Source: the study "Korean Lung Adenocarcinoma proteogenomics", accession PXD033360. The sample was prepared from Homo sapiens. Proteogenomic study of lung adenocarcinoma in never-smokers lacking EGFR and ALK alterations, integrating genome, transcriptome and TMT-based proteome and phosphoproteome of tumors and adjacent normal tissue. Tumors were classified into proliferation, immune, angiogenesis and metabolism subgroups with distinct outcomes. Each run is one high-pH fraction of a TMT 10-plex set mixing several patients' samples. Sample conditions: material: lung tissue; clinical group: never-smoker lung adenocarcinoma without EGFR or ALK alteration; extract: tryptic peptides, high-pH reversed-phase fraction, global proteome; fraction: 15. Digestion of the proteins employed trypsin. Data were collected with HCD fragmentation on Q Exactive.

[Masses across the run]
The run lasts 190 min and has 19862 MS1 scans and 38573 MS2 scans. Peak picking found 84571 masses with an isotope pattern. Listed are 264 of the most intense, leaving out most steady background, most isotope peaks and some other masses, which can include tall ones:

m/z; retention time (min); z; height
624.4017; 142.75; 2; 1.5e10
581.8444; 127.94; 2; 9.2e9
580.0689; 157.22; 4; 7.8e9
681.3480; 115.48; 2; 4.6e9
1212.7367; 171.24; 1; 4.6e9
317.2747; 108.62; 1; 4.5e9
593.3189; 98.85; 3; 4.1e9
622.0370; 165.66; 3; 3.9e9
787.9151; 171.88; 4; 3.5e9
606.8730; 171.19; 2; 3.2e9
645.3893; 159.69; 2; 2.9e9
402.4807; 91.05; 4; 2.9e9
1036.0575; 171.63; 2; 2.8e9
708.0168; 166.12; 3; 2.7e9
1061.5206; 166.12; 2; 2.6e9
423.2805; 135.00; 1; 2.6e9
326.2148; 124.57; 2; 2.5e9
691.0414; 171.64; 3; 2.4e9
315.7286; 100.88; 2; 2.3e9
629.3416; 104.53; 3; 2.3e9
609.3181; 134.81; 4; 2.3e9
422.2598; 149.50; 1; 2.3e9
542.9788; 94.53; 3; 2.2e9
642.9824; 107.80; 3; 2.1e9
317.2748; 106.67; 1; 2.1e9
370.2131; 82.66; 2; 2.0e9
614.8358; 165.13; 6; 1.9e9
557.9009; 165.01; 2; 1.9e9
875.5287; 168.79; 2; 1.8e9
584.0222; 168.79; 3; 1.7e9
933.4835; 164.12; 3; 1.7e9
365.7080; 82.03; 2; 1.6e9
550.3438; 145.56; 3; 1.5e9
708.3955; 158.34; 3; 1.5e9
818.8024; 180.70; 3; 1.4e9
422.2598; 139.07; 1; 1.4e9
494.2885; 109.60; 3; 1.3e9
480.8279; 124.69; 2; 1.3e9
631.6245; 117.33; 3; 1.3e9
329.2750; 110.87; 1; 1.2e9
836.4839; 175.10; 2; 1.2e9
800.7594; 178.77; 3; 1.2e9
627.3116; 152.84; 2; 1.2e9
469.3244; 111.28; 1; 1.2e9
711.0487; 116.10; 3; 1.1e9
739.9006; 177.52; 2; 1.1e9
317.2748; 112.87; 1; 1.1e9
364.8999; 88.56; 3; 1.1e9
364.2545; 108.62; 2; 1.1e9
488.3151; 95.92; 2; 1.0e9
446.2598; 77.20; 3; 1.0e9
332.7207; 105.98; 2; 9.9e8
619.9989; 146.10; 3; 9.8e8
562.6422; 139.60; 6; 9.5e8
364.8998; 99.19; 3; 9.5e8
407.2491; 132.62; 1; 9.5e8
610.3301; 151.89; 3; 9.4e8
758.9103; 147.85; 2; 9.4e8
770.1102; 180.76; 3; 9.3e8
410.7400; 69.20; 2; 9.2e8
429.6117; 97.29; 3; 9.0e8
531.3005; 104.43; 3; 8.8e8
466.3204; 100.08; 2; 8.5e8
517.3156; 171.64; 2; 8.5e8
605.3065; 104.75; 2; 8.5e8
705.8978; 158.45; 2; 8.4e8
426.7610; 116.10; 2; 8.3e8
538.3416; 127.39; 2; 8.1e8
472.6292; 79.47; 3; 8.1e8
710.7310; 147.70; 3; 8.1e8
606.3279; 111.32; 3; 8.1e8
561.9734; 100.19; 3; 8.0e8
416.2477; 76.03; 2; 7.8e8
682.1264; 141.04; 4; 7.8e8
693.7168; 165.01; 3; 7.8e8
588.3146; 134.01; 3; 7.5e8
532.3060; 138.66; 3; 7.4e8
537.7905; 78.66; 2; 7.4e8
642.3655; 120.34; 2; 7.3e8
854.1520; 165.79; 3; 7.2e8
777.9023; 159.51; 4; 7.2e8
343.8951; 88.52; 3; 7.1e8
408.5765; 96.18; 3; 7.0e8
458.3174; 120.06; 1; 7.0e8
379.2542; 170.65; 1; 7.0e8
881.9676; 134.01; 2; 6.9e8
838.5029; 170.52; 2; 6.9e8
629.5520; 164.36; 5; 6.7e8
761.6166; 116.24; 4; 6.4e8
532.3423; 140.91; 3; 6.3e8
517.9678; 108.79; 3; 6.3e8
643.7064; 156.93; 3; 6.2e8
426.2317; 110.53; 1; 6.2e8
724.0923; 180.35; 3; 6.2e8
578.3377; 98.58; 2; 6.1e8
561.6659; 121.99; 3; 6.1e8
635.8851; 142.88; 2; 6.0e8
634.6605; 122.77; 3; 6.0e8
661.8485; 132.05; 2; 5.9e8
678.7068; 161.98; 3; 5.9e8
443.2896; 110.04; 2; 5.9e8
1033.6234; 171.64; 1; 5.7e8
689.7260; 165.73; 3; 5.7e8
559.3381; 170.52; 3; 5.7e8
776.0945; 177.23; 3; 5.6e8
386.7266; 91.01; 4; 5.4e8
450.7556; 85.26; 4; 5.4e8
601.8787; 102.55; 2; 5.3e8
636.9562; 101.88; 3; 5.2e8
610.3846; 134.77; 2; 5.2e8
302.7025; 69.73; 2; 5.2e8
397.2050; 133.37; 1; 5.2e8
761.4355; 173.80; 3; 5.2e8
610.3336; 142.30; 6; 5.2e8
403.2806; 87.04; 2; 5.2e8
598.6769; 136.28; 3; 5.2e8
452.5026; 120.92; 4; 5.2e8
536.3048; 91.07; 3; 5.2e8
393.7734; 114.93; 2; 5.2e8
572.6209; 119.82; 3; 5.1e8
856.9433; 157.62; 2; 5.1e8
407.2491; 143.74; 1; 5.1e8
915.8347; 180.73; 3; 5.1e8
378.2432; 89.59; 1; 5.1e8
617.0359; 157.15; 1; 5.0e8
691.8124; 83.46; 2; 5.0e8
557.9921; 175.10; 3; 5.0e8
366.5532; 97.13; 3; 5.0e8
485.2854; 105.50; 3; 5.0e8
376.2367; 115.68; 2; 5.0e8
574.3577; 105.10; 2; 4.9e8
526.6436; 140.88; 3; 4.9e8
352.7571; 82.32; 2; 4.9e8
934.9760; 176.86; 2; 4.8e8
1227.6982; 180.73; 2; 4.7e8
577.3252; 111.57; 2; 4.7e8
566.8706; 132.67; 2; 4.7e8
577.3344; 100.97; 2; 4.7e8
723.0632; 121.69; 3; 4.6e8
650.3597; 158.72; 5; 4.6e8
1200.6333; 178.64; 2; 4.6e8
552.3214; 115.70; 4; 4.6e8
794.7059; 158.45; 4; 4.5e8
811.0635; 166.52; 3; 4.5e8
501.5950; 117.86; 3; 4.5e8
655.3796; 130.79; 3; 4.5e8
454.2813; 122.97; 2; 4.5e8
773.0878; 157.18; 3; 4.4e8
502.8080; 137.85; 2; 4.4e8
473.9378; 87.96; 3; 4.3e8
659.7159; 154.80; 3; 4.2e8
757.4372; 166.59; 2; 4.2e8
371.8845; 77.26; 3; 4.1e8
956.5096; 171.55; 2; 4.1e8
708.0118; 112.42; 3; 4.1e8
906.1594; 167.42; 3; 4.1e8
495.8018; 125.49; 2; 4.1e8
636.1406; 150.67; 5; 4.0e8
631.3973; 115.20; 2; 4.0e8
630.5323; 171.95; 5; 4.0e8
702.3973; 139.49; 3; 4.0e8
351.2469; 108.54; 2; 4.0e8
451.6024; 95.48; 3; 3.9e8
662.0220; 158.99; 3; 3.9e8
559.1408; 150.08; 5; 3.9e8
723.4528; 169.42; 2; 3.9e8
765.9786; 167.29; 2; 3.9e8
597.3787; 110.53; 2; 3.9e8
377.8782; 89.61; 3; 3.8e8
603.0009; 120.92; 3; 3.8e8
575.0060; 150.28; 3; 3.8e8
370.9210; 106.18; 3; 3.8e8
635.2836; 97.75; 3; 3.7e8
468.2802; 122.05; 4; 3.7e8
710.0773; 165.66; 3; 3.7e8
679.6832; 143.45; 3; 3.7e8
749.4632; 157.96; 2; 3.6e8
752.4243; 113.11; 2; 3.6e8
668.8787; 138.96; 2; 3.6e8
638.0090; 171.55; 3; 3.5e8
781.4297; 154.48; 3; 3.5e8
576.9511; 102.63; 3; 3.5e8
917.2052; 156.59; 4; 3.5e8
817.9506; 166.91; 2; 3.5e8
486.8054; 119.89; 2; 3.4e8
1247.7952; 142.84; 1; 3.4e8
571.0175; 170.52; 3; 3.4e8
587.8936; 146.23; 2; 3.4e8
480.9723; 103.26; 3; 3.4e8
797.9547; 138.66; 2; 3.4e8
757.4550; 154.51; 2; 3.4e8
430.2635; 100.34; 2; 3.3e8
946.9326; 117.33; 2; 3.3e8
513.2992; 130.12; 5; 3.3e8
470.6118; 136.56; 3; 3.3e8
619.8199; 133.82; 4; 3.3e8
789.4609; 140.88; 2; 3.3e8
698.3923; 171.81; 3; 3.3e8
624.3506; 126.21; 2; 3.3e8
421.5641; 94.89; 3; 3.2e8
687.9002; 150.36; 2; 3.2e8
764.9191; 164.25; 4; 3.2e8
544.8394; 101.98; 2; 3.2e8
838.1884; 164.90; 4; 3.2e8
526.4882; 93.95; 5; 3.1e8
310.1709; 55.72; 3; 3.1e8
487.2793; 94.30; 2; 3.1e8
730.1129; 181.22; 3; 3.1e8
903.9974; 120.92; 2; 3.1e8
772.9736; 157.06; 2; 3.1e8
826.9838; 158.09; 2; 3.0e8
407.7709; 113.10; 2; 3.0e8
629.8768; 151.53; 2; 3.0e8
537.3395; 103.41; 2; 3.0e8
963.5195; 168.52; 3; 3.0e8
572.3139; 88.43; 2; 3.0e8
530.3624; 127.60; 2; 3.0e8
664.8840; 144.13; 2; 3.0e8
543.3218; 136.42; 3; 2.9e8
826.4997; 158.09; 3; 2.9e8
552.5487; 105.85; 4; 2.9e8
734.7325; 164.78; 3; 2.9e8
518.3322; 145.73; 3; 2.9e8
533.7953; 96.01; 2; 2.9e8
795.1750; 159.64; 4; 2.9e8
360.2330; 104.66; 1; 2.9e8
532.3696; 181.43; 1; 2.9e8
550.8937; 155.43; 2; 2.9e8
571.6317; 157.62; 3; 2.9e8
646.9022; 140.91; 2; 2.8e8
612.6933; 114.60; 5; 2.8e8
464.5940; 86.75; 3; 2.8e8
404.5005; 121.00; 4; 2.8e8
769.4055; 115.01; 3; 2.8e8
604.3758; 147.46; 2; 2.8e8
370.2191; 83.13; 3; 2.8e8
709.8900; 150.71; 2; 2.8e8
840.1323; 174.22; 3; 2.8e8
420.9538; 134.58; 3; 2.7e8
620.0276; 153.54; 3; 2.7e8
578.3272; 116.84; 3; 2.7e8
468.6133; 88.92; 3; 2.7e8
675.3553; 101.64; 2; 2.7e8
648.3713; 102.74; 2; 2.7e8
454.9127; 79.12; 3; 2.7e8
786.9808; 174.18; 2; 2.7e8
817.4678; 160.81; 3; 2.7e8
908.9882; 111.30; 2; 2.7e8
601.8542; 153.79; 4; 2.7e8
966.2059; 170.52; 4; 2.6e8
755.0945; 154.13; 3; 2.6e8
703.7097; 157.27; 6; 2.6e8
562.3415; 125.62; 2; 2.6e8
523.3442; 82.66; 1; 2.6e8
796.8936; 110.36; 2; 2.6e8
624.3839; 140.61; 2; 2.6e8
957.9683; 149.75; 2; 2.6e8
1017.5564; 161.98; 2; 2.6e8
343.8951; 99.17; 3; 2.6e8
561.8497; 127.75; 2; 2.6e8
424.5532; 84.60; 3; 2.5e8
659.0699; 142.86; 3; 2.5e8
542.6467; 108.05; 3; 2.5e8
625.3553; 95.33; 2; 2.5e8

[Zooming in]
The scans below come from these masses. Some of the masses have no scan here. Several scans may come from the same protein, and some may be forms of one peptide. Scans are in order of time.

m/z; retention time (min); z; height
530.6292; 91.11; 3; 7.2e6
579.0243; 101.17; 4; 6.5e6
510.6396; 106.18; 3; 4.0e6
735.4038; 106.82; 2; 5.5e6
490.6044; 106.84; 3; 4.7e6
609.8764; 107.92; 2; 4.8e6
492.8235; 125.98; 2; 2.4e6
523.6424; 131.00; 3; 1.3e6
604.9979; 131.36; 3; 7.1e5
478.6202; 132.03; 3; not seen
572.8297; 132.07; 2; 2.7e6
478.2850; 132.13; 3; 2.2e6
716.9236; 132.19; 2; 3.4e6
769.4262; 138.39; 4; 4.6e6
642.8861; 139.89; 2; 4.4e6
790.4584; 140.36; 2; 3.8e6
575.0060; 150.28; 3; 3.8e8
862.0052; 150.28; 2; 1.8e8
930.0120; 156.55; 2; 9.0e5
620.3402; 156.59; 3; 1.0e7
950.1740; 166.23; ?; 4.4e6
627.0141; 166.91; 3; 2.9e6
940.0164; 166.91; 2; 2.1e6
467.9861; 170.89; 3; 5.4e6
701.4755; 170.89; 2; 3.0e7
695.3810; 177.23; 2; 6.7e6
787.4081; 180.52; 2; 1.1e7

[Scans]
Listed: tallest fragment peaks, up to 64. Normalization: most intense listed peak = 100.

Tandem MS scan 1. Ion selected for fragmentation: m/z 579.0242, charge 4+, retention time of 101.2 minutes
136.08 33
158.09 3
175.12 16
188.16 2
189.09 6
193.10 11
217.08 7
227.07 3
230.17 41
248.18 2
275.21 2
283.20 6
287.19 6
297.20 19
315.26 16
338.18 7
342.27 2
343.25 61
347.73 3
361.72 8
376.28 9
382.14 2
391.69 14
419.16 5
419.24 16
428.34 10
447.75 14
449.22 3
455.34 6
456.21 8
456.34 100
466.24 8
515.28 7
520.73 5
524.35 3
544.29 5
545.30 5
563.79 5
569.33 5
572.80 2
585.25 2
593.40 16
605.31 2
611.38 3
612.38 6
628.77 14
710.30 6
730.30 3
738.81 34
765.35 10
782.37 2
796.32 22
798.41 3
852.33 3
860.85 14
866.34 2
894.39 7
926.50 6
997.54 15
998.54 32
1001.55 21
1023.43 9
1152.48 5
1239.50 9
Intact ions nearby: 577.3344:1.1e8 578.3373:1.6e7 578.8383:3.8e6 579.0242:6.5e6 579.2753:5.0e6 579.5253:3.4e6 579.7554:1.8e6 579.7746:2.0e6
Best hit: (+229.16)-IIHEDGYSEEEC(+57.02)RQYR [99%]
Source protein: Guanine nucleotide-binding protein G(i) subunit alpha-2 (GNAI2, P04899)
Peaks accounted for:
y1+ 175.12
y2+ 338.18
y3+ 466.24
y5+ 782.37
y5++ 391.69
y6++ 456.21
y7++ 520.73
y8++ 585.25
y9++ 628.77
y10++ 710.30
y11++ 738.81
y12++ 796.32
y13++ 860.85
b1+ 343.25
b2+ 456.34
b3+ 593.40
b3++ 297.20
b4++ 361.72
b5++ 419.24
b6++ 447.75
b8++ 572.80
y1-NH3+ 158.09
y3-NH3+ 449.22
y4-NH3+ 605.31
y5-NH3+ 765.35
y6-NH3+ 894.39
y7-NH3+ 1023.43
y8-NH3+ 1152.48
y9-NH3+ 1239.50
y11-NH3++ 730.30
y13-NH3++ 852.33
b8-H2O++ 563.79
a1+ 315.26
a2+ 428.34
internal SE-CO 189.09
internal SE 217.08
internal HED 382.14
immonium Y 136.08
tag ion 230.17

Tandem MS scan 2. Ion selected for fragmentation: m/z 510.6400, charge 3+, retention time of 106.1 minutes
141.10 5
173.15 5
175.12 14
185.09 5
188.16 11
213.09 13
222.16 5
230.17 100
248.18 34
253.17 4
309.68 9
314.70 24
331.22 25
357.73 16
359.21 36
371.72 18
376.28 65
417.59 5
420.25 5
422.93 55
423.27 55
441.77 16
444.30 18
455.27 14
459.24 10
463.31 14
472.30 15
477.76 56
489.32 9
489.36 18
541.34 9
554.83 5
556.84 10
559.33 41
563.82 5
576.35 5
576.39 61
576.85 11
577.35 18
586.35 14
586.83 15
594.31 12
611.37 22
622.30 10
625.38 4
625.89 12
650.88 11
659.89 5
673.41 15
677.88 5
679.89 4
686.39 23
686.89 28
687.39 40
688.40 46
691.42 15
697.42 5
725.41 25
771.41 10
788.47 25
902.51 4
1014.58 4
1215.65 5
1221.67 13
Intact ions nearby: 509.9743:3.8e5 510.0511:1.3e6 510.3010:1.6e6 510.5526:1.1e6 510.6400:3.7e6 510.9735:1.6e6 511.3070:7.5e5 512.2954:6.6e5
Best hit: (+229.16)-EIRNPDSLK(+229.16) [99%]
Source protein: Protein KRI1 homolog (KRI1, Q8N9T8)
Peaks accounted for:
y1+ 376.28
y2+ 489.36
y3+ 576.39
y4+ 691.42
y5+ 788.47
y6+ 902.51
y8++ 586.35
b1+ 359.21
b2+ 472.30
b3++ 314.70
b4++ 371.72
b5++ 420.25
b6++ 477.76
y4-H2O+ 673.41
b3-NH3+ 611.37
b4-NH3+ 725.41
a1+ 331.22
a2+ 444.30
tag ion 230.17

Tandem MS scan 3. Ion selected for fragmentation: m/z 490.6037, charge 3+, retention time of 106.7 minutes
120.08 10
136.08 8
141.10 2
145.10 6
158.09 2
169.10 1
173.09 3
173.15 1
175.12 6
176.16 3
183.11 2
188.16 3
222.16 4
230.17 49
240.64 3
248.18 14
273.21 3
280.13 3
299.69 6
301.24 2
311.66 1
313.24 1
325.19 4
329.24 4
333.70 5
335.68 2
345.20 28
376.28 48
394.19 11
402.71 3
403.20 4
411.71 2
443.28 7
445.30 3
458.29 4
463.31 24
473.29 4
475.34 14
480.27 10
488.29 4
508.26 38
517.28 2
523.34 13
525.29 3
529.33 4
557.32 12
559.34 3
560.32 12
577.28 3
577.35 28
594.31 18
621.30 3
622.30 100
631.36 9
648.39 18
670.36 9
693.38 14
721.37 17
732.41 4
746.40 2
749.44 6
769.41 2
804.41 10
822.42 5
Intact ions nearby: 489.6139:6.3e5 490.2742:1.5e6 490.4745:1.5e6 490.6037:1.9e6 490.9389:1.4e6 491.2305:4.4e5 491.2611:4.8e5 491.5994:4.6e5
Best hit: (+229.16)-DYNVTANSK(+229.16) [99%]
Source protein: L-lactate dehydrogenase A chain (LDHA, P00338)
Peaks accounted for:
y1+ 376.28
y2+ 463.31
y3+ 577.35
y4+ 648.39
y5+ 749.44
b1+ 345.20
b2+ 508.26
b3+ 622.30
b4+ 721.37
b5+ 822.42
y2-H2O+ 445.30
y3-H2O+ 559.34
y3-NH3+ 560.32
y4-NH3+ 631.36
y5-NH3+ 732.41
b5-H2O+ 804.41
a2+ 480.27
a3+ 594.31
a4+ 693.38
internal TA-CO 145.10
internal TA 173.09
immonium Y 136.08
tag ion 230.17

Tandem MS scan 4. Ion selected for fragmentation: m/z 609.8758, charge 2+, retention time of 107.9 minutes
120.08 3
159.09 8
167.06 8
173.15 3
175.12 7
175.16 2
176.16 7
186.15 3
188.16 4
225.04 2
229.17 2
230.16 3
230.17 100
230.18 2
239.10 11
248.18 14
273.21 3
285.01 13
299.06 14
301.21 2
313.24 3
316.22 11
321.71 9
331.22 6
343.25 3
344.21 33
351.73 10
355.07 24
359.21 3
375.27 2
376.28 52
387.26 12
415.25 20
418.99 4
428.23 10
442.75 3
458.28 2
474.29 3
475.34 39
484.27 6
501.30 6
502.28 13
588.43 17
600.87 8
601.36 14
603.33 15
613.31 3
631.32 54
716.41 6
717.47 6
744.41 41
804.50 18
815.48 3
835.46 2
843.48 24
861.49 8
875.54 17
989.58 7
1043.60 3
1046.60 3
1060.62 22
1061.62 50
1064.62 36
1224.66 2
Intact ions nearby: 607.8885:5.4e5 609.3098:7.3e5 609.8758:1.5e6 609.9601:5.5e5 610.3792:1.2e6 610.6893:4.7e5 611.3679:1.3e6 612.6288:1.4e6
Best hit: (+229.16)-NASEIVK(+229.16) [99%]
Source protein: Protein DOP1B (DOP1B, Q9Y3R5)
Peaks accounted for:
y1+ 376.28
y2+ 475.34
y3+ 588.43
y4+ 717.47
y5+ 804.50
y6+ 875.54
b1+ 344.21
b2+ 415.25
b3+ 502.28
b4+ 631.32
b5+ 744.41
b6+ 843.48
b3-H2O+ 484.27
b4-H2O+ 613.31
a1+ 316.22
a2+ 387.26
a3+ 474.29
a4+ 603.33
a5+ 716.41
a6+ 815.48
prec-H2O++ 600.87
prec-NH3++ 601.36
tag ion 230.17

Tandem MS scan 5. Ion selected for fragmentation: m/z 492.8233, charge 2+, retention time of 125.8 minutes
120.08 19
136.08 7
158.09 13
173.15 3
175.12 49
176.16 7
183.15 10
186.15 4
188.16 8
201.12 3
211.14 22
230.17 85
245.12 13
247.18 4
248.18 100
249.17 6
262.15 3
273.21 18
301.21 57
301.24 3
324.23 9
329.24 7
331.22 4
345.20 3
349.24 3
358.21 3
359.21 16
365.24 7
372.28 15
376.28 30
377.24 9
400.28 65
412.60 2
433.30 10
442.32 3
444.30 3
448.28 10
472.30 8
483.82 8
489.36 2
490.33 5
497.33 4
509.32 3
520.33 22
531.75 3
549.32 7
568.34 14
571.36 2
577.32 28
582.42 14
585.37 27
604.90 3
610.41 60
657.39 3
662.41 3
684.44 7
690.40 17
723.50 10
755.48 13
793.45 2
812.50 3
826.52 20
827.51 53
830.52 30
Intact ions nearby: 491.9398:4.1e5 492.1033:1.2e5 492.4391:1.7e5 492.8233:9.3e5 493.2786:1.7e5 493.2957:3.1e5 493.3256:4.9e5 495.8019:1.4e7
Best hit: (+229.16)-AVPLISR [98%]
Source protein: Protein DOP1B (DOP1B, Q9Y3R5)
Peaks accounted for:
y1+ 175.12
y2+ 262.15
y5+ 585.37
y6+ 684.44
b1+ 301.21
b2+ 400.28
b3+ 497.33
b4+ 610.41
b5+ 723.50
y1-NH3+ 158.09
y2-NH3+ 245.12
y3-NH3+ 358.21
y5-NH3+ 568.34
a1+ 273.21
a2+ 372.28
a4+ 582.42
prec-H2O++ 483.82
internal PLI 324.23
tag ion 230.17

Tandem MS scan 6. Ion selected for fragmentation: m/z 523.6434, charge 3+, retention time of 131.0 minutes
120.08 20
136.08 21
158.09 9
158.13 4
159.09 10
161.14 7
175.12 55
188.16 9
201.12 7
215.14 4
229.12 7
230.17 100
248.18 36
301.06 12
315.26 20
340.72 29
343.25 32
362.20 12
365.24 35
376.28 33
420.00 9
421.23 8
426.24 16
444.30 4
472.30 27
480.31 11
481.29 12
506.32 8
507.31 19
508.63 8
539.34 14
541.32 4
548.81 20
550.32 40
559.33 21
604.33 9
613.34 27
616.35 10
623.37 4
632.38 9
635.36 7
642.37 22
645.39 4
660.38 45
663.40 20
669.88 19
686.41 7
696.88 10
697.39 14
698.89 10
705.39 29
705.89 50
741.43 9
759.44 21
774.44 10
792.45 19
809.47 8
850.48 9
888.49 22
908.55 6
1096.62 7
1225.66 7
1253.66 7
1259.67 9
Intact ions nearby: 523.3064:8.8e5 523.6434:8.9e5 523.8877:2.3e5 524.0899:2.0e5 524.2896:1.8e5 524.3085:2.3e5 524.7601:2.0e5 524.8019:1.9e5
Best hit: (+229.16)-LESQVSRYK(+229.16) selected as M+1 [95%]
Source protein: Isoform 4 of Leucine-rich repeat flightless-interacting protein 1 (LRRFIP1, Q32MZ4-4)
Peaks accounted for:
y1+ 376.28
y2+ 539.34
y7+ 1096.62
y7++ 548.81
y8+ 1225.66
y8++ 613.34
b1+ 343.25
b2+ 472.30
b3+ 559.33
y8-H2O++ 604.33
b3-H2O+ 541.32
a1+ 315.26
a2+ 444.30
immonium Y 136.08
tag ion 230.17

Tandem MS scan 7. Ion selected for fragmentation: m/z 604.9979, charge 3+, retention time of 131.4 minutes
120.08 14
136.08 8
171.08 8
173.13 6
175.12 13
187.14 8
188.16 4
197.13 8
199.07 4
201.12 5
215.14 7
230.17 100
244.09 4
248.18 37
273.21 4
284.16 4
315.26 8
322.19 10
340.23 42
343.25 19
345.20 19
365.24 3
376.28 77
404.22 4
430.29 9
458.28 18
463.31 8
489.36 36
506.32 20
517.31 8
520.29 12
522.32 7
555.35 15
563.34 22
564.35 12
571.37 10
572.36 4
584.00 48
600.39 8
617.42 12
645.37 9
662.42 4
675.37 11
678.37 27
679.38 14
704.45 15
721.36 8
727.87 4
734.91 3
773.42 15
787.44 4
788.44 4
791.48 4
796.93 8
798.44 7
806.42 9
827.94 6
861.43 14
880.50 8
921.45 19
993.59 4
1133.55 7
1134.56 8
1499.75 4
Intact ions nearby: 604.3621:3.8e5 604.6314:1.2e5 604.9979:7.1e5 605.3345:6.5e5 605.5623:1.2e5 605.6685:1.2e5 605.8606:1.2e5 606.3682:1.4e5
Best hit: (+229.16)-IYGN(+0.98)QDTSSQLK(+229.16) [98%]
Source protein: Inter-alpha-trypsin inhibitor heavy chain H2 (ITIH2, P19823)
Peaks accounted for:
y1+ 376.28
y2+ 489.36
y3+ 617.42
y4+ 704.45
y5+ 791.48
b1+ 343.25
b2+ 506.32
b3+ 563.34
b4+ 678.37
b5+ 806.42
b6+ 921.45
y3-NH3+ 600.39
a1+ 315.26
immonium Y 136.08
tag ion 230.17

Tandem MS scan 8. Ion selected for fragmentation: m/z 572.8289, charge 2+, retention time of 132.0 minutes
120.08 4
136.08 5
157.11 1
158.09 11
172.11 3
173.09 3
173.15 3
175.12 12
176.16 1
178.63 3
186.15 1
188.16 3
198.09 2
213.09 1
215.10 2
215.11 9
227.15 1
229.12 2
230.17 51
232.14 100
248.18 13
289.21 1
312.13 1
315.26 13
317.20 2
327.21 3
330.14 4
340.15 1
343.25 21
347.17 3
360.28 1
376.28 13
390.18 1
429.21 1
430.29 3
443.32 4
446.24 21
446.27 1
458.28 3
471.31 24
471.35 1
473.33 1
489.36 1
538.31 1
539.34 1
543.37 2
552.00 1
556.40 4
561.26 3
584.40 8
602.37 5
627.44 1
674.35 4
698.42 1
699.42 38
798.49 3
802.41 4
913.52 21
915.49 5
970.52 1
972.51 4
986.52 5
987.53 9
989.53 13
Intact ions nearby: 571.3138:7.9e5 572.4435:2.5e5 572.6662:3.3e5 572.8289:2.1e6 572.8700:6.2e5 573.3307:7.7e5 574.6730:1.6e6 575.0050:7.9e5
Best hit: (+229.16)-LQIDVDGR [99%]
Source protein: RNA cytosine C(5)-methyltransferase NSUN2 (NSUN2, Q08J23)
Peaks accounted for:
y1+ 175.12
y2+ 232.14
y3+ 347.17
y4+ 446.24
y5+ 561.26
y6+ 674.35
y7+ 802.41
b1+ 343.25
b2+ 471.31
b3+ 584.40
b4+ 699.42
b5+ 798.49
b6+ 913.52
y1-H2O+ 157.11
y1-NH3+ 158.09
y2-NH3+ 215.11
y3-NH3+ 330.14
y4-NH3+ 429.21
a1+ 315.26
a2+ 443.32
a3+ 556.40
internal DV 215.10
internal ID 229.12
tag ion 230.17

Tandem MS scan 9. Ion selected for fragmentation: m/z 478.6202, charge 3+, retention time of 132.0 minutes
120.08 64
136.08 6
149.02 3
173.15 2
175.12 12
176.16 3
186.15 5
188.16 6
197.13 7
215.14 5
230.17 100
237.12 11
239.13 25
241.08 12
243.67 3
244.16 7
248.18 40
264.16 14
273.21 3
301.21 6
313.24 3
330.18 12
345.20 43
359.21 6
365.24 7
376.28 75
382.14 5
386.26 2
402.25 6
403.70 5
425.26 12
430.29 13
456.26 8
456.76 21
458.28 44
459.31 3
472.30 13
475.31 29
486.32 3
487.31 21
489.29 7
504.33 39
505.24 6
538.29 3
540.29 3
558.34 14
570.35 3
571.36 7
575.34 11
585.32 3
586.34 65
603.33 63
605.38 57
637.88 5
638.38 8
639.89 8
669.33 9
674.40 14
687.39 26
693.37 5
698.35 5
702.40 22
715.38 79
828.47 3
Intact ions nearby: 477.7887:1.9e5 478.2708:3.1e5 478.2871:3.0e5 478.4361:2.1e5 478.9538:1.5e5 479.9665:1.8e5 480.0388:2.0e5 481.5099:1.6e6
Best hit: (+229.16)-DLQEITQK(+229.16) selected as M+1 [99%]
Source protein: Protein DOP1B (DOP1B, Q9Y3R5)
Peaks accounted for:
y1+ 376.28
y2+ 504.33
y3+ 605.38
b1+ 345.20
b2+ 458.28
b3+ 586.34
b4+ 715.38
b5+ 828.47
y2-H2O+ 486.32
y2-NH3+ 487.31
y2-NH3++ 244.16
b4-NH3+ 698.35
a2+ 430.29
a3+ 558.34
a4+ 687.39
internal IT-H2O 197.13
internal IT 215.14
tag ion 230.17

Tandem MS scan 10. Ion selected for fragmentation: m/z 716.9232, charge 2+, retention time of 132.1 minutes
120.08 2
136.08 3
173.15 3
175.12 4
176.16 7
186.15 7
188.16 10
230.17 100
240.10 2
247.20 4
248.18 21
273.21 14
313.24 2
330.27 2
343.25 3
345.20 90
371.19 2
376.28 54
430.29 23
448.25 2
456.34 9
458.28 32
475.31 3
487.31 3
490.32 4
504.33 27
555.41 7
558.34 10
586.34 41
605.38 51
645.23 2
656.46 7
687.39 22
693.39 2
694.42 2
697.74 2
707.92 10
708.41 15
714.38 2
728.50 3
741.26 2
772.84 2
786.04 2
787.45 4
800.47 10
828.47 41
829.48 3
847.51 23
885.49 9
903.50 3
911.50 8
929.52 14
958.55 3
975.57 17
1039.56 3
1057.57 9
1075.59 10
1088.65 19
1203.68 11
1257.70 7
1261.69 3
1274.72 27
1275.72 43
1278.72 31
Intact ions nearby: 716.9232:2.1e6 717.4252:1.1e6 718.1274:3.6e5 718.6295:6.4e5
Best hit: (+229.16)-DLQEITQK(+229.16) [99%]
Source protein: Protein DOP1B (DOP1B, Q9Y3R5)
Peaks accounted for:
y1+ 376.28
y2+ 504.33
y3+ 605.38
y5+ 847.51
y6+ 975.57
y7+ 1088.65
b1+ 345.20
b2+ 458.28
b3+ 586.34
b5+ 828.47
b6+ 929.52
b7+ 1057.57
y2-NH3+ 487.31
y6-NH3+ 958.55
b6-H2O+ 911.50
b7-H2O+ 1039.56
a2+ 430.29
a3+ 558.34
a5+ 800.47
prec-H2O++ 707.92
prec-NH3++ 708.41
internal LQE 371.19
tag ion 230.17

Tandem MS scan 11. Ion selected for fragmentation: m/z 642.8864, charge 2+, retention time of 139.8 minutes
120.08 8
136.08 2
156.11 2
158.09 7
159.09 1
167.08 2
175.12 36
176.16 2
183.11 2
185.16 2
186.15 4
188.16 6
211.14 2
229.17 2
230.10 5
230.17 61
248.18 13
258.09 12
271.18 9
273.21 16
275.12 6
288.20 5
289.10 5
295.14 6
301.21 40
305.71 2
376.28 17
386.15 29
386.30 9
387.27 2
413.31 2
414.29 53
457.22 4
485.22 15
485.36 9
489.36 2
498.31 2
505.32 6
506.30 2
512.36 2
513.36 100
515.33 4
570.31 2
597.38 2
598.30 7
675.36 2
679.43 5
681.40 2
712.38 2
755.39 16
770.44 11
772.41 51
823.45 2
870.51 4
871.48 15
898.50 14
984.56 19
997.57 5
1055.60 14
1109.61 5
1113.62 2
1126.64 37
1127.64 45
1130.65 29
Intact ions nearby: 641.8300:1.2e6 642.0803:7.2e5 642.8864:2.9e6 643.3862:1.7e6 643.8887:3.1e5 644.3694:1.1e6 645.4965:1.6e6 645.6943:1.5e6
Best hit: (+229.16)-ALVPC(+57.02)QVLR [99%]
Source protein: Androgen-induced gene 1 protein (AIG1, Q9NVV5)
Peaks accounted for:
y1+ 175.12
y2+ 288.20
y3+ 387.27
y4+ 515.33
y5+ 675.36
y6+ 772.41
y7+ 871.48
y8+ 984.56
b1+ 301.21
b2+ 414.29
b3+ 513.36
b5+ 770.44
b6+ 898.50
b7+ 997.57
y1-NH3+ 158.09
y2-NH3+ 271.18
y4-NH3+ 498.31
y6-NH3+ 755.39
a1+ 273.21
a2+ 386.30
a3+ 485.36
a6+ 870.51
internal PC(+57.02)-CO 230.10
internal PC(+57.02) 258.09
internal C(+57.02)Q 289.10
internal PC(+57.02)Q 386.15
internal VPC(+57.02)Q 485.22
internal PC(+57.02)QVL 598.30
tag ion 230.17

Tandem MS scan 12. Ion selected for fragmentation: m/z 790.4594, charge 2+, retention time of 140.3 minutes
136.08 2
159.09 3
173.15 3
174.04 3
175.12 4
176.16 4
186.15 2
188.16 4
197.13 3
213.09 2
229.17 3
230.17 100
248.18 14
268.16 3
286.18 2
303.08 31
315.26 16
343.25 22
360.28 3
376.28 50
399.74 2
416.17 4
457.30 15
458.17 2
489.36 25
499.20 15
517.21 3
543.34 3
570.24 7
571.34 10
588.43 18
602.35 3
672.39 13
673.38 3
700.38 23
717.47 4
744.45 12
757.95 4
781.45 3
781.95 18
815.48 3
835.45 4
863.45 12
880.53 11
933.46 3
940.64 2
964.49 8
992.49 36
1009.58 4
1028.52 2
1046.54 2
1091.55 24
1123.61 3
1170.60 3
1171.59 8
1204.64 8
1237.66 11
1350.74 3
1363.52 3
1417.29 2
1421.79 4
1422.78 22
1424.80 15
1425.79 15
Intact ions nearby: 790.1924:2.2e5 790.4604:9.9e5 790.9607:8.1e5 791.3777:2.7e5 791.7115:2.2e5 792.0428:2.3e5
Best hit: (+229.16)-LNNEYEVIK(+229.16) [99%]
Source protein: Thyroid receptor-interacting protein 11 (TRIP11, Q15643)
Peaks accounted for:
y1+ 376.28
y2+ 489.36
y3+ 588.43
y4+ 717.47
y5+ 880.53
y6+ 1009.58
y7+ 1123.61
y8+ 1237.66
b1+ 343.25
b2+ 457.30
b3+ 571.34
b4+ 700.38
b5+ 863.45
b6+ 992.49
b7+ 1091.55
b8+ 1204.64
a1+ 315.26
a3+ 543.34
a4+ 672.39
a5+ 835.45
a6+ 964.49
prec-H2O++ 781.45
prec-NH3++ 781.95
immonium Y 136.08
tag ion 230.17

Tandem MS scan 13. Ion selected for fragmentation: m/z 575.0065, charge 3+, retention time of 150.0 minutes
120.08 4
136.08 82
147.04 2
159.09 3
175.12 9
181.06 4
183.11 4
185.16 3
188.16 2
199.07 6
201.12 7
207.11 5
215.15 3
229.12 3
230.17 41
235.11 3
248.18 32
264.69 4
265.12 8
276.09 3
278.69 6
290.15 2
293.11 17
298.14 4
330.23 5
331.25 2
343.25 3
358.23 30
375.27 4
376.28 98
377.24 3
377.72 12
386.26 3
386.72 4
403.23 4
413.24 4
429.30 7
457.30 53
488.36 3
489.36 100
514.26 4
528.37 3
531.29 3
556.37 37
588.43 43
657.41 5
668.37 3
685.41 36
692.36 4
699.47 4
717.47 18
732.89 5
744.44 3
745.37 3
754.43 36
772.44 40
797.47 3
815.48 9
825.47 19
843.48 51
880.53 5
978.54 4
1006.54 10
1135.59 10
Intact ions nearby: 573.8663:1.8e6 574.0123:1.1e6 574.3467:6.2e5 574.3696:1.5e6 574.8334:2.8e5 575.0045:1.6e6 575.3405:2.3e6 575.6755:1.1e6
Best hit: (+229.16)-QVVESAYEVIK(+229.16) [99%]
Source protein: L-lactate dehydrogenase A chain (LDHA, P00338)
Peaks accounted for:
y1+ 376.28
y2+ 489.36
y3+ 588.43
y4+ 717.47
y5+ 880.53
b1+ 358.23
b2+ 457.30
b3+ 556.37
b4+ 685.41
b5+ 772.44
b6+ 843.48
b7+ 1006.54
b8+ 1135.59
y4-H2O+ 699.47
b5-H2O+ 754.43
b6-H2O+ 825.47
a1+ 330.23
a2+ 429.30
a3+ 528.37
a4+ 657.41
a5+ 744.44
a6+ 815.48
a7+ 978.54
internal VE-CO 201.12
internal AY-CO 207.11
internal VE 229.12
internal AY 235.11
internal YE-CO 265.12
internal YE 293.11
immonium Y 136.08
tag ion 230.17

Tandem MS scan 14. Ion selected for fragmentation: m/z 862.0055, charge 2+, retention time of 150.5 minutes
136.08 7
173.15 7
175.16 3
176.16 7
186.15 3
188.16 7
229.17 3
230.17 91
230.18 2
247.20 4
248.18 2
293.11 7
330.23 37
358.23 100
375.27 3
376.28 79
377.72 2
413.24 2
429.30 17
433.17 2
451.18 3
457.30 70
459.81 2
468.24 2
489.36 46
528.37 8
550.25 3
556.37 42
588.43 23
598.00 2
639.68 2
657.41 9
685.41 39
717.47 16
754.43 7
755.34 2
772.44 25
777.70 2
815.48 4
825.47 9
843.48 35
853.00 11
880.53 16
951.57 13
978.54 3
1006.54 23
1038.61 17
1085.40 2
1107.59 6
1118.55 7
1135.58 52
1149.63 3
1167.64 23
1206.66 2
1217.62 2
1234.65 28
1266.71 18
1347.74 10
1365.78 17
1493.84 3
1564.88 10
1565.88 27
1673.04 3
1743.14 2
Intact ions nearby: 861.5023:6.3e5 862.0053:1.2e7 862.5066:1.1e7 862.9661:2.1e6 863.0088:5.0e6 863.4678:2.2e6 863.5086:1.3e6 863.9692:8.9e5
The same neutral mass as scan 13, at another charge and at about the same time. Shared peaks include that scan's b6+, b7+, b8+, y1+, y2+, y3+, y4+ and y5+.
Best hit: (+229.16)-QVVESAYEVIK(+229.16) [99%]
Source protein: L-lactate dehydrogenase A chain (LDHA, P00338)
Peaks accounted for:
y1+ 376.28
y2+ 489.36
y3+ 588.43
y4+ 717.47
y5+ 880.53
y6+ 951.57
y7+ 1038.61
y8+ 1167.64
y9+ 1266.71
y10+ 1365.78
b1+ 358.23
b2+ 457.30
b3+ 556.37
b4+ 685.41
b5+ 772.44
b6+ 843.48
b7+ 1006.54
b8+ 1135.58
b9+ 1234.65
b10+ 1347.74
y8-H2O+ 1149.63
b5-H2O+ 754.43
b6-H2O+ 825.47
b8-NH3+ 1118.55
b9-NH3+ 1217.62
a1+ 330.23
a2+ 429.30
a3+ 528.37
a4+ 657.41
a6+ 815.48
a7+ 978.54
a8+ 1107.59
a9+ 1206.66
prec-H2O++ 853.00
internal YE 293.11
internal ESAY 451.18
immonium Y 136.08
tag ion 230.17

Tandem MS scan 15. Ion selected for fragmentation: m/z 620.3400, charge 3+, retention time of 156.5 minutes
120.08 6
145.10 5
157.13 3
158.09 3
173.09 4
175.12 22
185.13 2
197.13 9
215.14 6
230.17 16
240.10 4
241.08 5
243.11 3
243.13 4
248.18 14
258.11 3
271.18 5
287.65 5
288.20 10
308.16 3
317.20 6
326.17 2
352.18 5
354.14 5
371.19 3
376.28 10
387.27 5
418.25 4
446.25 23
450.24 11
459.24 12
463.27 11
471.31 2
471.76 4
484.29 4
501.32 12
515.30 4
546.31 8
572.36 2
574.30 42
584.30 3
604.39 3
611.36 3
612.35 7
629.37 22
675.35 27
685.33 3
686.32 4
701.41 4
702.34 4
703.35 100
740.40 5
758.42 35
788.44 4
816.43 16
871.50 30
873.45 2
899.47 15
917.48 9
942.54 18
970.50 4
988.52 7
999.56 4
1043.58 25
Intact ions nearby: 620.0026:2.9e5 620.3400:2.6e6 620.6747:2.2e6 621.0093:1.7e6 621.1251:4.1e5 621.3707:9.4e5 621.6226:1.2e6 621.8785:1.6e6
Best hit: (+229.16)-SEQEITALEQNVIR [99%]
Source protein: Isoform 4 of Leucine-rich repeat flightless-interacting protein 1 (LRRFIP1, Q32MZ4-4)
Peaks accounted for:
y1+ 175.12
y2+ 288.20
y3+ 387.27
y4+ 501.32
y5+ 629.37
y6+ 758.42
y7+ 871.50
y8+ 942.54
y9+ 1043.58
b1+ 317.20
b2+ 446.25
b3+ 574.30
b4+ 703.35
b5+ 816.43
b6+ 917.48
b7+ 988.52
y1-NH3+ 158.09
y2-NH3+ 271.18
y4-NH3+ 484.29
y5-NH3+ 612.35
y6-H2O+ 740.40
b4-H2O+ 685.33
b4-NH3+ 686.32
b6-H2O+ 899.47
b7-H2O+ 970.50
a2+ 418.25
a3+ 546.31
a4+ 675.35
a5+ 788.44
internal TA-CO 145.10
internal AL-CO 157.13
internal TA 173.09
internal AL 185.13
internal IT-H2O 197.13
internal IT 215.14
internal EQ-H2O 240.10
internal QN 243.11
internal EI 243.13
internal EQ 258.11
internal QEI 371.19
tag ion 230.17

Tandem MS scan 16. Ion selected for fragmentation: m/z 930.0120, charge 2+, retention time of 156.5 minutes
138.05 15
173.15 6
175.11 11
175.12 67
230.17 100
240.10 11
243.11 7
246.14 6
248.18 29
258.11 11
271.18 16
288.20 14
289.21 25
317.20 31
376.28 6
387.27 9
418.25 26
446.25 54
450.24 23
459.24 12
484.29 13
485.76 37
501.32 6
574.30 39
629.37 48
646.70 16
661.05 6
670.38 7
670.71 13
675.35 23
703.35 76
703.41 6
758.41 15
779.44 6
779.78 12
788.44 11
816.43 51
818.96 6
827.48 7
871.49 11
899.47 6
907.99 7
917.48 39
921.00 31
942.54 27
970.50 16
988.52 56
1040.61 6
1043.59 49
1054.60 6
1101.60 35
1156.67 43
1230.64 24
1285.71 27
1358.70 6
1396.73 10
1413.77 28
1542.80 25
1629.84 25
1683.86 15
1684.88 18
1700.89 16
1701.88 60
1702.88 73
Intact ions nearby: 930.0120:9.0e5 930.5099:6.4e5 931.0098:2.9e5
Same neutral mass as scan 15, in a different charge state and at about the same time. Shared peaks include that scan's y2+, y3+, y4+, y5+, y6+, y7+, y8+ and y9+.
Best hit: (+229.16)-SEQEITALEQNVIR [90%]
Source protein: Isoform 4 of Leucine-rich repeat flightless-interacting protein 1 (LRRFIP1, Q32MZ4-4)
Peaks accounted for:
y1+ 175.12
y2+ 288.20
y3+ 387.27
y4+ 501.32
y5+ 629.37
y6+ 758.41
y7+ 871.49
y8+ 942.54
y9+ 1043.59
y10+ 1156.67
y11+ 1285.71
y12+ 1413.77
y13+ 1542.80
b1+ 317.20
b2+ 446.25
b3+ 574.30
b4+ 703.35
b5+ 816.43
b6+ 917.48
b7+ 988.52
b8+ 1101.60
b9+ 1230.64
b10+ 1358.70
y2-NH3+ 271.18
y4-NH3+ 484.29
y12-NH3+ 1396.73
b6-H2O+ 899.47
b7-H2O+ 970.50
a1+ 289.21
a2+ 418.25
a4+ 675.35
a5+ 788.44
prec-H2O++ 921.00
internal EQ-H2O 240.10
internal QN 243.11
internal EQ 258.11
tag ion 230.17

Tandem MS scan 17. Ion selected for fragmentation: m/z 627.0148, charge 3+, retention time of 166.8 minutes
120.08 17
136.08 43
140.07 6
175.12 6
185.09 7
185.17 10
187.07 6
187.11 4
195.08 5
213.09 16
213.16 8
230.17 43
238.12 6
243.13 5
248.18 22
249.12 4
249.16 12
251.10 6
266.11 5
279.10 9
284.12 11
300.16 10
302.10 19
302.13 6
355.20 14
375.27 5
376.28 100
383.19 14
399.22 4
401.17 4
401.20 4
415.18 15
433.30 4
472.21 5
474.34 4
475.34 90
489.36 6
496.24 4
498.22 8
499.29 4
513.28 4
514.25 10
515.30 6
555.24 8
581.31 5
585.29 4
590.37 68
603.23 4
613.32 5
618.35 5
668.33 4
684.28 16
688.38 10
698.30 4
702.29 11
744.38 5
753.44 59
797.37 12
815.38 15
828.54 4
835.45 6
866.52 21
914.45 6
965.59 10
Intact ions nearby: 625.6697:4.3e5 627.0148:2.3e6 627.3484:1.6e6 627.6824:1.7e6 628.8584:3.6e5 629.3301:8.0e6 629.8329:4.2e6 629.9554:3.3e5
Best hit: ETAVDGELVVLYDVK(+229.16) [99%]
Source protein: Inter-alpha-trypsin inhibitor heavy chain H2 (ITIH2, P19823)
Peaks accounted for:
y1+ 376.28
y2+ 475.34
y3+ 590.37
y4+ 753.44
y5+ 866.52
y6+ 965.59
b3+ 302.13
b4+ 401.20
b7+ 702.29
b8+ 815.38
b9+ 914.45
b2-H2O+ 213.09
b3-H2O+ 284.12
b4-H2O+ 383.19
b5-H2O+ 498.22
b6-H2O+ 555.24
b7-H2O+ 684.28
b8-H2O+ 797.37
internal LV-CO 185.17
internal GE 187.07
internal LV 213.16
internal EL 243.13
internal YD-CO 251.10
internal YD 279.10
internal GEL 300.16
internal DGE 302.10
internal GELV 399.22
internal VDGE 401.17
internal DGEL 415.18
immonium Y 136.08
tag ion 230.17

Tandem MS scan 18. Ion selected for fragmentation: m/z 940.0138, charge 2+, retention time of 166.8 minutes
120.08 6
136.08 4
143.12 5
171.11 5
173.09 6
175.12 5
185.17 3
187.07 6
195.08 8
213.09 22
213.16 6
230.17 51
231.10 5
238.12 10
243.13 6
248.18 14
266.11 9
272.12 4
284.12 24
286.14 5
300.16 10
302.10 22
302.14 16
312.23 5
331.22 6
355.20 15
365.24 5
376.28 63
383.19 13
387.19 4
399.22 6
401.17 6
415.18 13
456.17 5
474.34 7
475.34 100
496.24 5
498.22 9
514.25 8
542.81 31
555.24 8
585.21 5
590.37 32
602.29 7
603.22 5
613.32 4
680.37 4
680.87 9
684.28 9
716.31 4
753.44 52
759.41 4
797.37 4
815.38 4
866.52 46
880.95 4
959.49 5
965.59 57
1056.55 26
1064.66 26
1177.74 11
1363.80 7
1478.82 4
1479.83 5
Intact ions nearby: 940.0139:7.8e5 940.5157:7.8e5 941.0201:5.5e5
Same neutral mass as scan 17, at another charge and at about the same time. The peaks in common include that scan's b3+, b8+, y1+, y2+, y3+, y4+, y5+ and y6+.
Best hit: ETAVDGELVVLYDVK(+229.16) [99%]
Source protein: Inter-alpha-trypsin inhibitor heavy chain H2 (ITIH2, P19823)
Peaks accounted for:
y1+ 376.28
y2+ 475.34
y3+ 590.37
y4+ 753.44
y5+ 866.52
y6+ 965.59
y7+ 1064.66
y8+ 1177.74
y10+ 1363.80
y11+ 1478.82
b2+ 231.10
b3+ 302.14
b8+ 815.38
b2-H2O+ 213.09
b3-H2O+ 284.12
b4-H2O+ 383.19
b5-H2O+ 498.22
b6-H2O+ 555.24
b7-H2O+ 684.28
b8-H2O+ 797.37
internal AV-CO 143.12
internal AV 171.11
internal TA 173.09
internal LV-CO 185.17
internal GE 187.07
internal LV 213.16
internal EL 243.13
internal VDG 272.12
internal AVD 286.14
internal GEL 300.16
internal DGE 302.10
internal LVV 312.23
internal TAVD 387.19
internal GELV 399.22
internal VDGE 401.17
internal DGEL 415.18
immonium Y 136.08
tag ion 230.17
y11+ 13C 1479.83

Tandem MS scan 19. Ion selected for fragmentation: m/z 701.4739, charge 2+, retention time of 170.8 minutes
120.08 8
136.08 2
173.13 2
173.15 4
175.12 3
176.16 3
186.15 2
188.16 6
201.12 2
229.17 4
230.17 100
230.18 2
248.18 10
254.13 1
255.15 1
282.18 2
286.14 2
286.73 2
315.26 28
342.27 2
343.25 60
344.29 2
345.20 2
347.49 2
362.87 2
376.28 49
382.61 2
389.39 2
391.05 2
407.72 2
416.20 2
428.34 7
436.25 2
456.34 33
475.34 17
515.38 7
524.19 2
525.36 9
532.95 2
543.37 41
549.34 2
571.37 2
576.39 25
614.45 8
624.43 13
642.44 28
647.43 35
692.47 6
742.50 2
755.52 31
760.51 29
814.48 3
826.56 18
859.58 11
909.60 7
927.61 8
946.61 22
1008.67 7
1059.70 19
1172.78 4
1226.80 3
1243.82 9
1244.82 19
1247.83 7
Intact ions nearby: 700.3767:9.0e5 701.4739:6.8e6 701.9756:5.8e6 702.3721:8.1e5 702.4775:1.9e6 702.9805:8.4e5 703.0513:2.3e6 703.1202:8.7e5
Best hit: (+229.16)-LLSVLATVK(+229.16) [99%]
Source protein: Glycosaminoglycan xylosylkinase (FAM20B, O75063)
Peaks accounted for:
y1+ 376.28
y2+ 475.34
y3+ 576.39
y4+ 647.43
y5+ 760.51
y6+ 859.58
y7+ 946.61
y8+ 1059.70
b1+ 343.25
b2+ 456.34
b3+ 543.37
b4+ 642.44
b5+ 755.52
b6+ 826.56
b7+ 927.61
y5-H2O+ 742.50
b3-H2O+ 525.36
b4-H2O+ 624.43
b7-H2O+ 909.60
b8-H2O+ 1008.67
a1+ 315.26
a2+ 428.34
a3+ 515.38
a4+ 614.45
prec-H2O++ 692.47
internal LS-CO 173.13
internal LS 201.12
tag ion 230.17

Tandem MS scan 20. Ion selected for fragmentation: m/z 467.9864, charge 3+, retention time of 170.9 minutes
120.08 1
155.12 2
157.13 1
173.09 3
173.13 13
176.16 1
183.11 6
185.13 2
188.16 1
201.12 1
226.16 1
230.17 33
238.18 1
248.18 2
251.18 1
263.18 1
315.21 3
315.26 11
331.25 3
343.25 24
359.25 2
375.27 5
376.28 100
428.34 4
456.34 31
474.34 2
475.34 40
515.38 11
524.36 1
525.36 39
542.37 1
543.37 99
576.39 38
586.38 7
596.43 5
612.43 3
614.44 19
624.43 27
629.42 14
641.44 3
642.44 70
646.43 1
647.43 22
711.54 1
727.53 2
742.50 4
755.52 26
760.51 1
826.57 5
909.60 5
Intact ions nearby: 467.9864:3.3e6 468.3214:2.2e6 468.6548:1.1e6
The same neutral mass as scan 19, in a different charge state and at about the same time. The peaks in common include scan 19's b4+, b5+, b6+, y1+, y2+, y3+, y4+ and y5+.
Best hit: (+229.16)-LLSVLATVK(+229.16) [99%]
Source protein: Glycosaminoglycan xylosylkinase (FAM20B, O75063)
Peaks accounted for:
y1+ 376.28
y2+ 475.34
y2++ 238.18
y3+ 576.39
y4+ 647.43
y5+ 760.51
b1+ 343.25
b2+ 456.34
b3+ 543.37
b4+ 642.44
b5+ 755.52
b6+ 826.57
y1-NH3+ 359.25
y4-H2O+ 629.42
y4-H2O++ 315.21
y5-H2O+ 742.50
b3-H2O+ 525.36
b4-H2O+ 624.43
b7-H2O+ 909.60
a1+ 315.26
a2+ 428.34
a3+ 515.38
a4+ 614.44
a5+ 727.53
internal LA-CO 157.13
internal AT 173.09
internal LS-CO 173.13
internal LS-H2O 183.11
internal LA 185.13
internal LS 201.12
tag ion 230.17

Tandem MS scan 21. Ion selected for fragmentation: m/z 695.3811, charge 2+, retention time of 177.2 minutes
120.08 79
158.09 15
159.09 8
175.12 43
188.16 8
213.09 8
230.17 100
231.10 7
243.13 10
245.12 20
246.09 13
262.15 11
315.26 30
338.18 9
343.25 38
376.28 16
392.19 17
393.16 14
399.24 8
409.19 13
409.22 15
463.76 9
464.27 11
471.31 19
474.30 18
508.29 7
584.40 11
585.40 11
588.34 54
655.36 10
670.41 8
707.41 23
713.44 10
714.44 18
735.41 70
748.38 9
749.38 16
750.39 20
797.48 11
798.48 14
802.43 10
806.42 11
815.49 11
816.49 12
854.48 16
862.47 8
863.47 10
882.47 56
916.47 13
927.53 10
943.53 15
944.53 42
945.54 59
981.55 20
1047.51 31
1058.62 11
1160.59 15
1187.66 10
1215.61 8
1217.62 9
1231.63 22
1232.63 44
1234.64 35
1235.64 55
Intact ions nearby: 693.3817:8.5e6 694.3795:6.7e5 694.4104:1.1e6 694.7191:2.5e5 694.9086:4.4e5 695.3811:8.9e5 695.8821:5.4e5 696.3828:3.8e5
Best hit: (+229.16)-LMNFFVFSR [99%]
Source protein: Mesoderm-specific transcript homolog protein (MEST, Q5EB52)
Peaks accounted for:
y1+ 175.12
y2+ 262.15
y3+ 409.22
y4+ 508.29
y5+ 655.36
y6+ 802.43
y7+ 916.47
y8+ 1047.51
b1+ 343.25
b2+ 474.30
b3+ 588.34
b4+ 735.41
b5+ 882.47
b6+ 981.55
y1-NH3+ 158.09
y2-NH3+ 245.12
y3-NH3+ 392.19
a1+ 315.26
a4+ 707.41
a5+ 854.48
internal MN 246.09
internal MNF 393.16
internal NFF 409.19
immonium F 120.08
tag ion 230.17

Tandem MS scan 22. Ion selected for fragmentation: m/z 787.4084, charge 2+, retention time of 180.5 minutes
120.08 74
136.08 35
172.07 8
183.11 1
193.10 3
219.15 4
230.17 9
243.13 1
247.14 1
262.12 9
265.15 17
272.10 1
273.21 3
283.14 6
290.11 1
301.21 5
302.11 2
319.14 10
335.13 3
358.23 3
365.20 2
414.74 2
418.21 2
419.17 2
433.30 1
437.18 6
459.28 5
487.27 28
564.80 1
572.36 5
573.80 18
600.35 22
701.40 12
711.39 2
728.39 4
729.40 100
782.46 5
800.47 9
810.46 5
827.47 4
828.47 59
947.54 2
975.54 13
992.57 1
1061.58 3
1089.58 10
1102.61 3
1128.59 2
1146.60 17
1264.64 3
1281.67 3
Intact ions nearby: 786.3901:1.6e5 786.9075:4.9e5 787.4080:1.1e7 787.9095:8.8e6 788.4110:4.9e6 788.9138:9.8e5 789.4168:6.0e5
Best hit: (+229.16)-AGELEVFNGYFV [99%]
Source protein: Inter-alpha-trypsin inhibitor heavy chain H2 (ITIH2, P19823)
Peaks accounted for:
y2+ 265.15
b1+ 301.21
b2+ 358.23
b3+ 487.27
b4+ 600.35
b5+ 729.40
b6+ 828.47
b7+ 975.54
b8+ 1089.58
b9+ 1146.60
y2-H2O+ 247.14
b5-H2O+ 711.39
b6-H2O+ 810.46
b9-H2O+ 1128.59
a1+ 273.21
a3+ 459.28
a4+ 572.36
a5+ 701.40
a6+ 800.47
a7+ 947.54
a8+ 1061.58
internal NG 172.07
internal EL 243.13
internal FN 262.12
internal FNG 319.14
internal NGY 335.13
internal VFNG 418.21
immonium F 120.08
immonium Y 136.08
tag ion 230.17

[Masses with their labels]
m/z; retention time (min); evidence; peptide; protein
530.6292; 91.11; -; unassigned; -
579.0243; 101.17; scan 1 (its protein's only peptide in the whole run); (+229.16)-IIHEDGYSEEEC(+57.02)RQYR; GNAI2 (rests on one peptide)
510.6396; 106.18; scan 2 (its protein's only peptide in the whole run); (+229.16)-EIRNPDSLK(+229.16); KRI1 (rests on one peptide)
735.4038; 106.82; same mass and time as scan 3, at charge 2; (+229.16)-DYNVTANSK(+229.16); LDHA
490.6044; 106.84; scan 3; (+229.16)-DYNVTANSK(+229.16); LDHA
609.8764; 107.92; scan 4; (+229.16)-NASEIVK(+229.16); DOP1B
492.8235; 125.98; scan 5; (+229.16)-AVPLISR; DOP1B
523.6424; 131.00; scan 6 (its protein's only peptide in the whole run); (+229.16)-LESQVSRYK(+229.16) selected as M+1; LRRFIP1 (rests on one peptide)
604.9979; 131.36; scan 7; (+229.16)-IYGN(+0.98)QDTSSQLK(+229.16); ITIH2
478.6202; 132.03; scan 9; (+229.16)-DLQEITQK(+229.16) selected as M+1; DOP1B
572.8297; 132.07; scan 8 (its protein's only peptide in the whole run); (+229.16)-LQIDVDGR; NSUN2 (rests on one peptide)
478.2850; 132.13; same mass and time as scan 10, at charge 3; (+229.16)-DLQEITQK(+229.16); DOP1B
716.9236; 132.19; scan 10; (+229.16)-DLQEITQK(+229.16); DOP1B
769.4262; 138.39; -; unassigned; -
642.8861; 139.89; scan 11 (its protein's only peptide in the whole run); (+229.16)-ALVPC(+57.02)QVLR; AIG1 (rests on one peptide)
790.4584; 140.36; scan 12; (+229.16)-LNNEYEVIK(+229.16); TRIP11
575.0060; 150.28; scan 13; (+229.16)-QVVESAYEVIK(+229.16); LDHA
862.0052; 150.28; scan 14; (+229.16)-QVVESAYEVIK(+229.16); LDHA
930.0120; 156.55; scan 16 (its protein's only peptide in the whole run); (+229.16)-SEQEITALEQNVIR; LRRFIP1 (rests on one peptide)
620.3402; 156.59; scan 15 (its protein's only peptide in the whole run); (+229.16)-SEQEITALEQNVIR; LRRFIP1 (rests on one peptide)
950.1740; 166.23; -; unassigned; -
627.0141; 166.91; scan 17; ETAVDGELVVLYDVK(+229.16); ITIH2
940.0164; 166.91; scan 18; ETAVDGELVVLYDVK(+229.16); ITIH2
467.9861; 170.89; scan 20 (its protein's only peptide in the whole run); (+229.16)-LLSVLATVK(+229.16); FAM20B (rests on one peptide)
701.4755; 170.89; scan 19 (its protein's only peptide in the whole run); (+229.16)-LLSVLATVK(+229.16); FAM20B (rests on one peptide)
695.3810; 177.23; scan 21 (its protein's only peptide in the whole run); (+229.16)-LMNFFVFSR; MEST (rests on one peptide)
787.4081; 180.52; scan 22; (+229.16)-AGELEVFNGYFV; ITIH2

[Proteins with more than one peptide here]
- Scans 3, 13 and 14: 2 peptides of L-lactate dehydrogenase A chain (LDHA, P00338). These scans cover residues 82-90 and 233-243 of its 332 residues.
- Scans 4, 5, 9 and 10: 3 peptides of Protein DOP1B (DOP1B, Q9Y3R5). These scans cover residues 424-430, 1827-1834 and 1922-1928 of its 2298 residues.
- Scans 6, 15 and 16: 2 peptides of Isoform 4 of Leucine-rich repeat flightless-interacting protein 1 (LRRFIP1, Q32MZ4-4). These scans cover residues 559-581 of its 640 residues.
- Scans 7, 17, 18 and 22: 3 peptides of Inter-alpha-trypsin inhibitor heavy chain H2 (ITIH2, P19823). These scans cover residues 266-280, 285-296 and 476-487 of its 946 residues.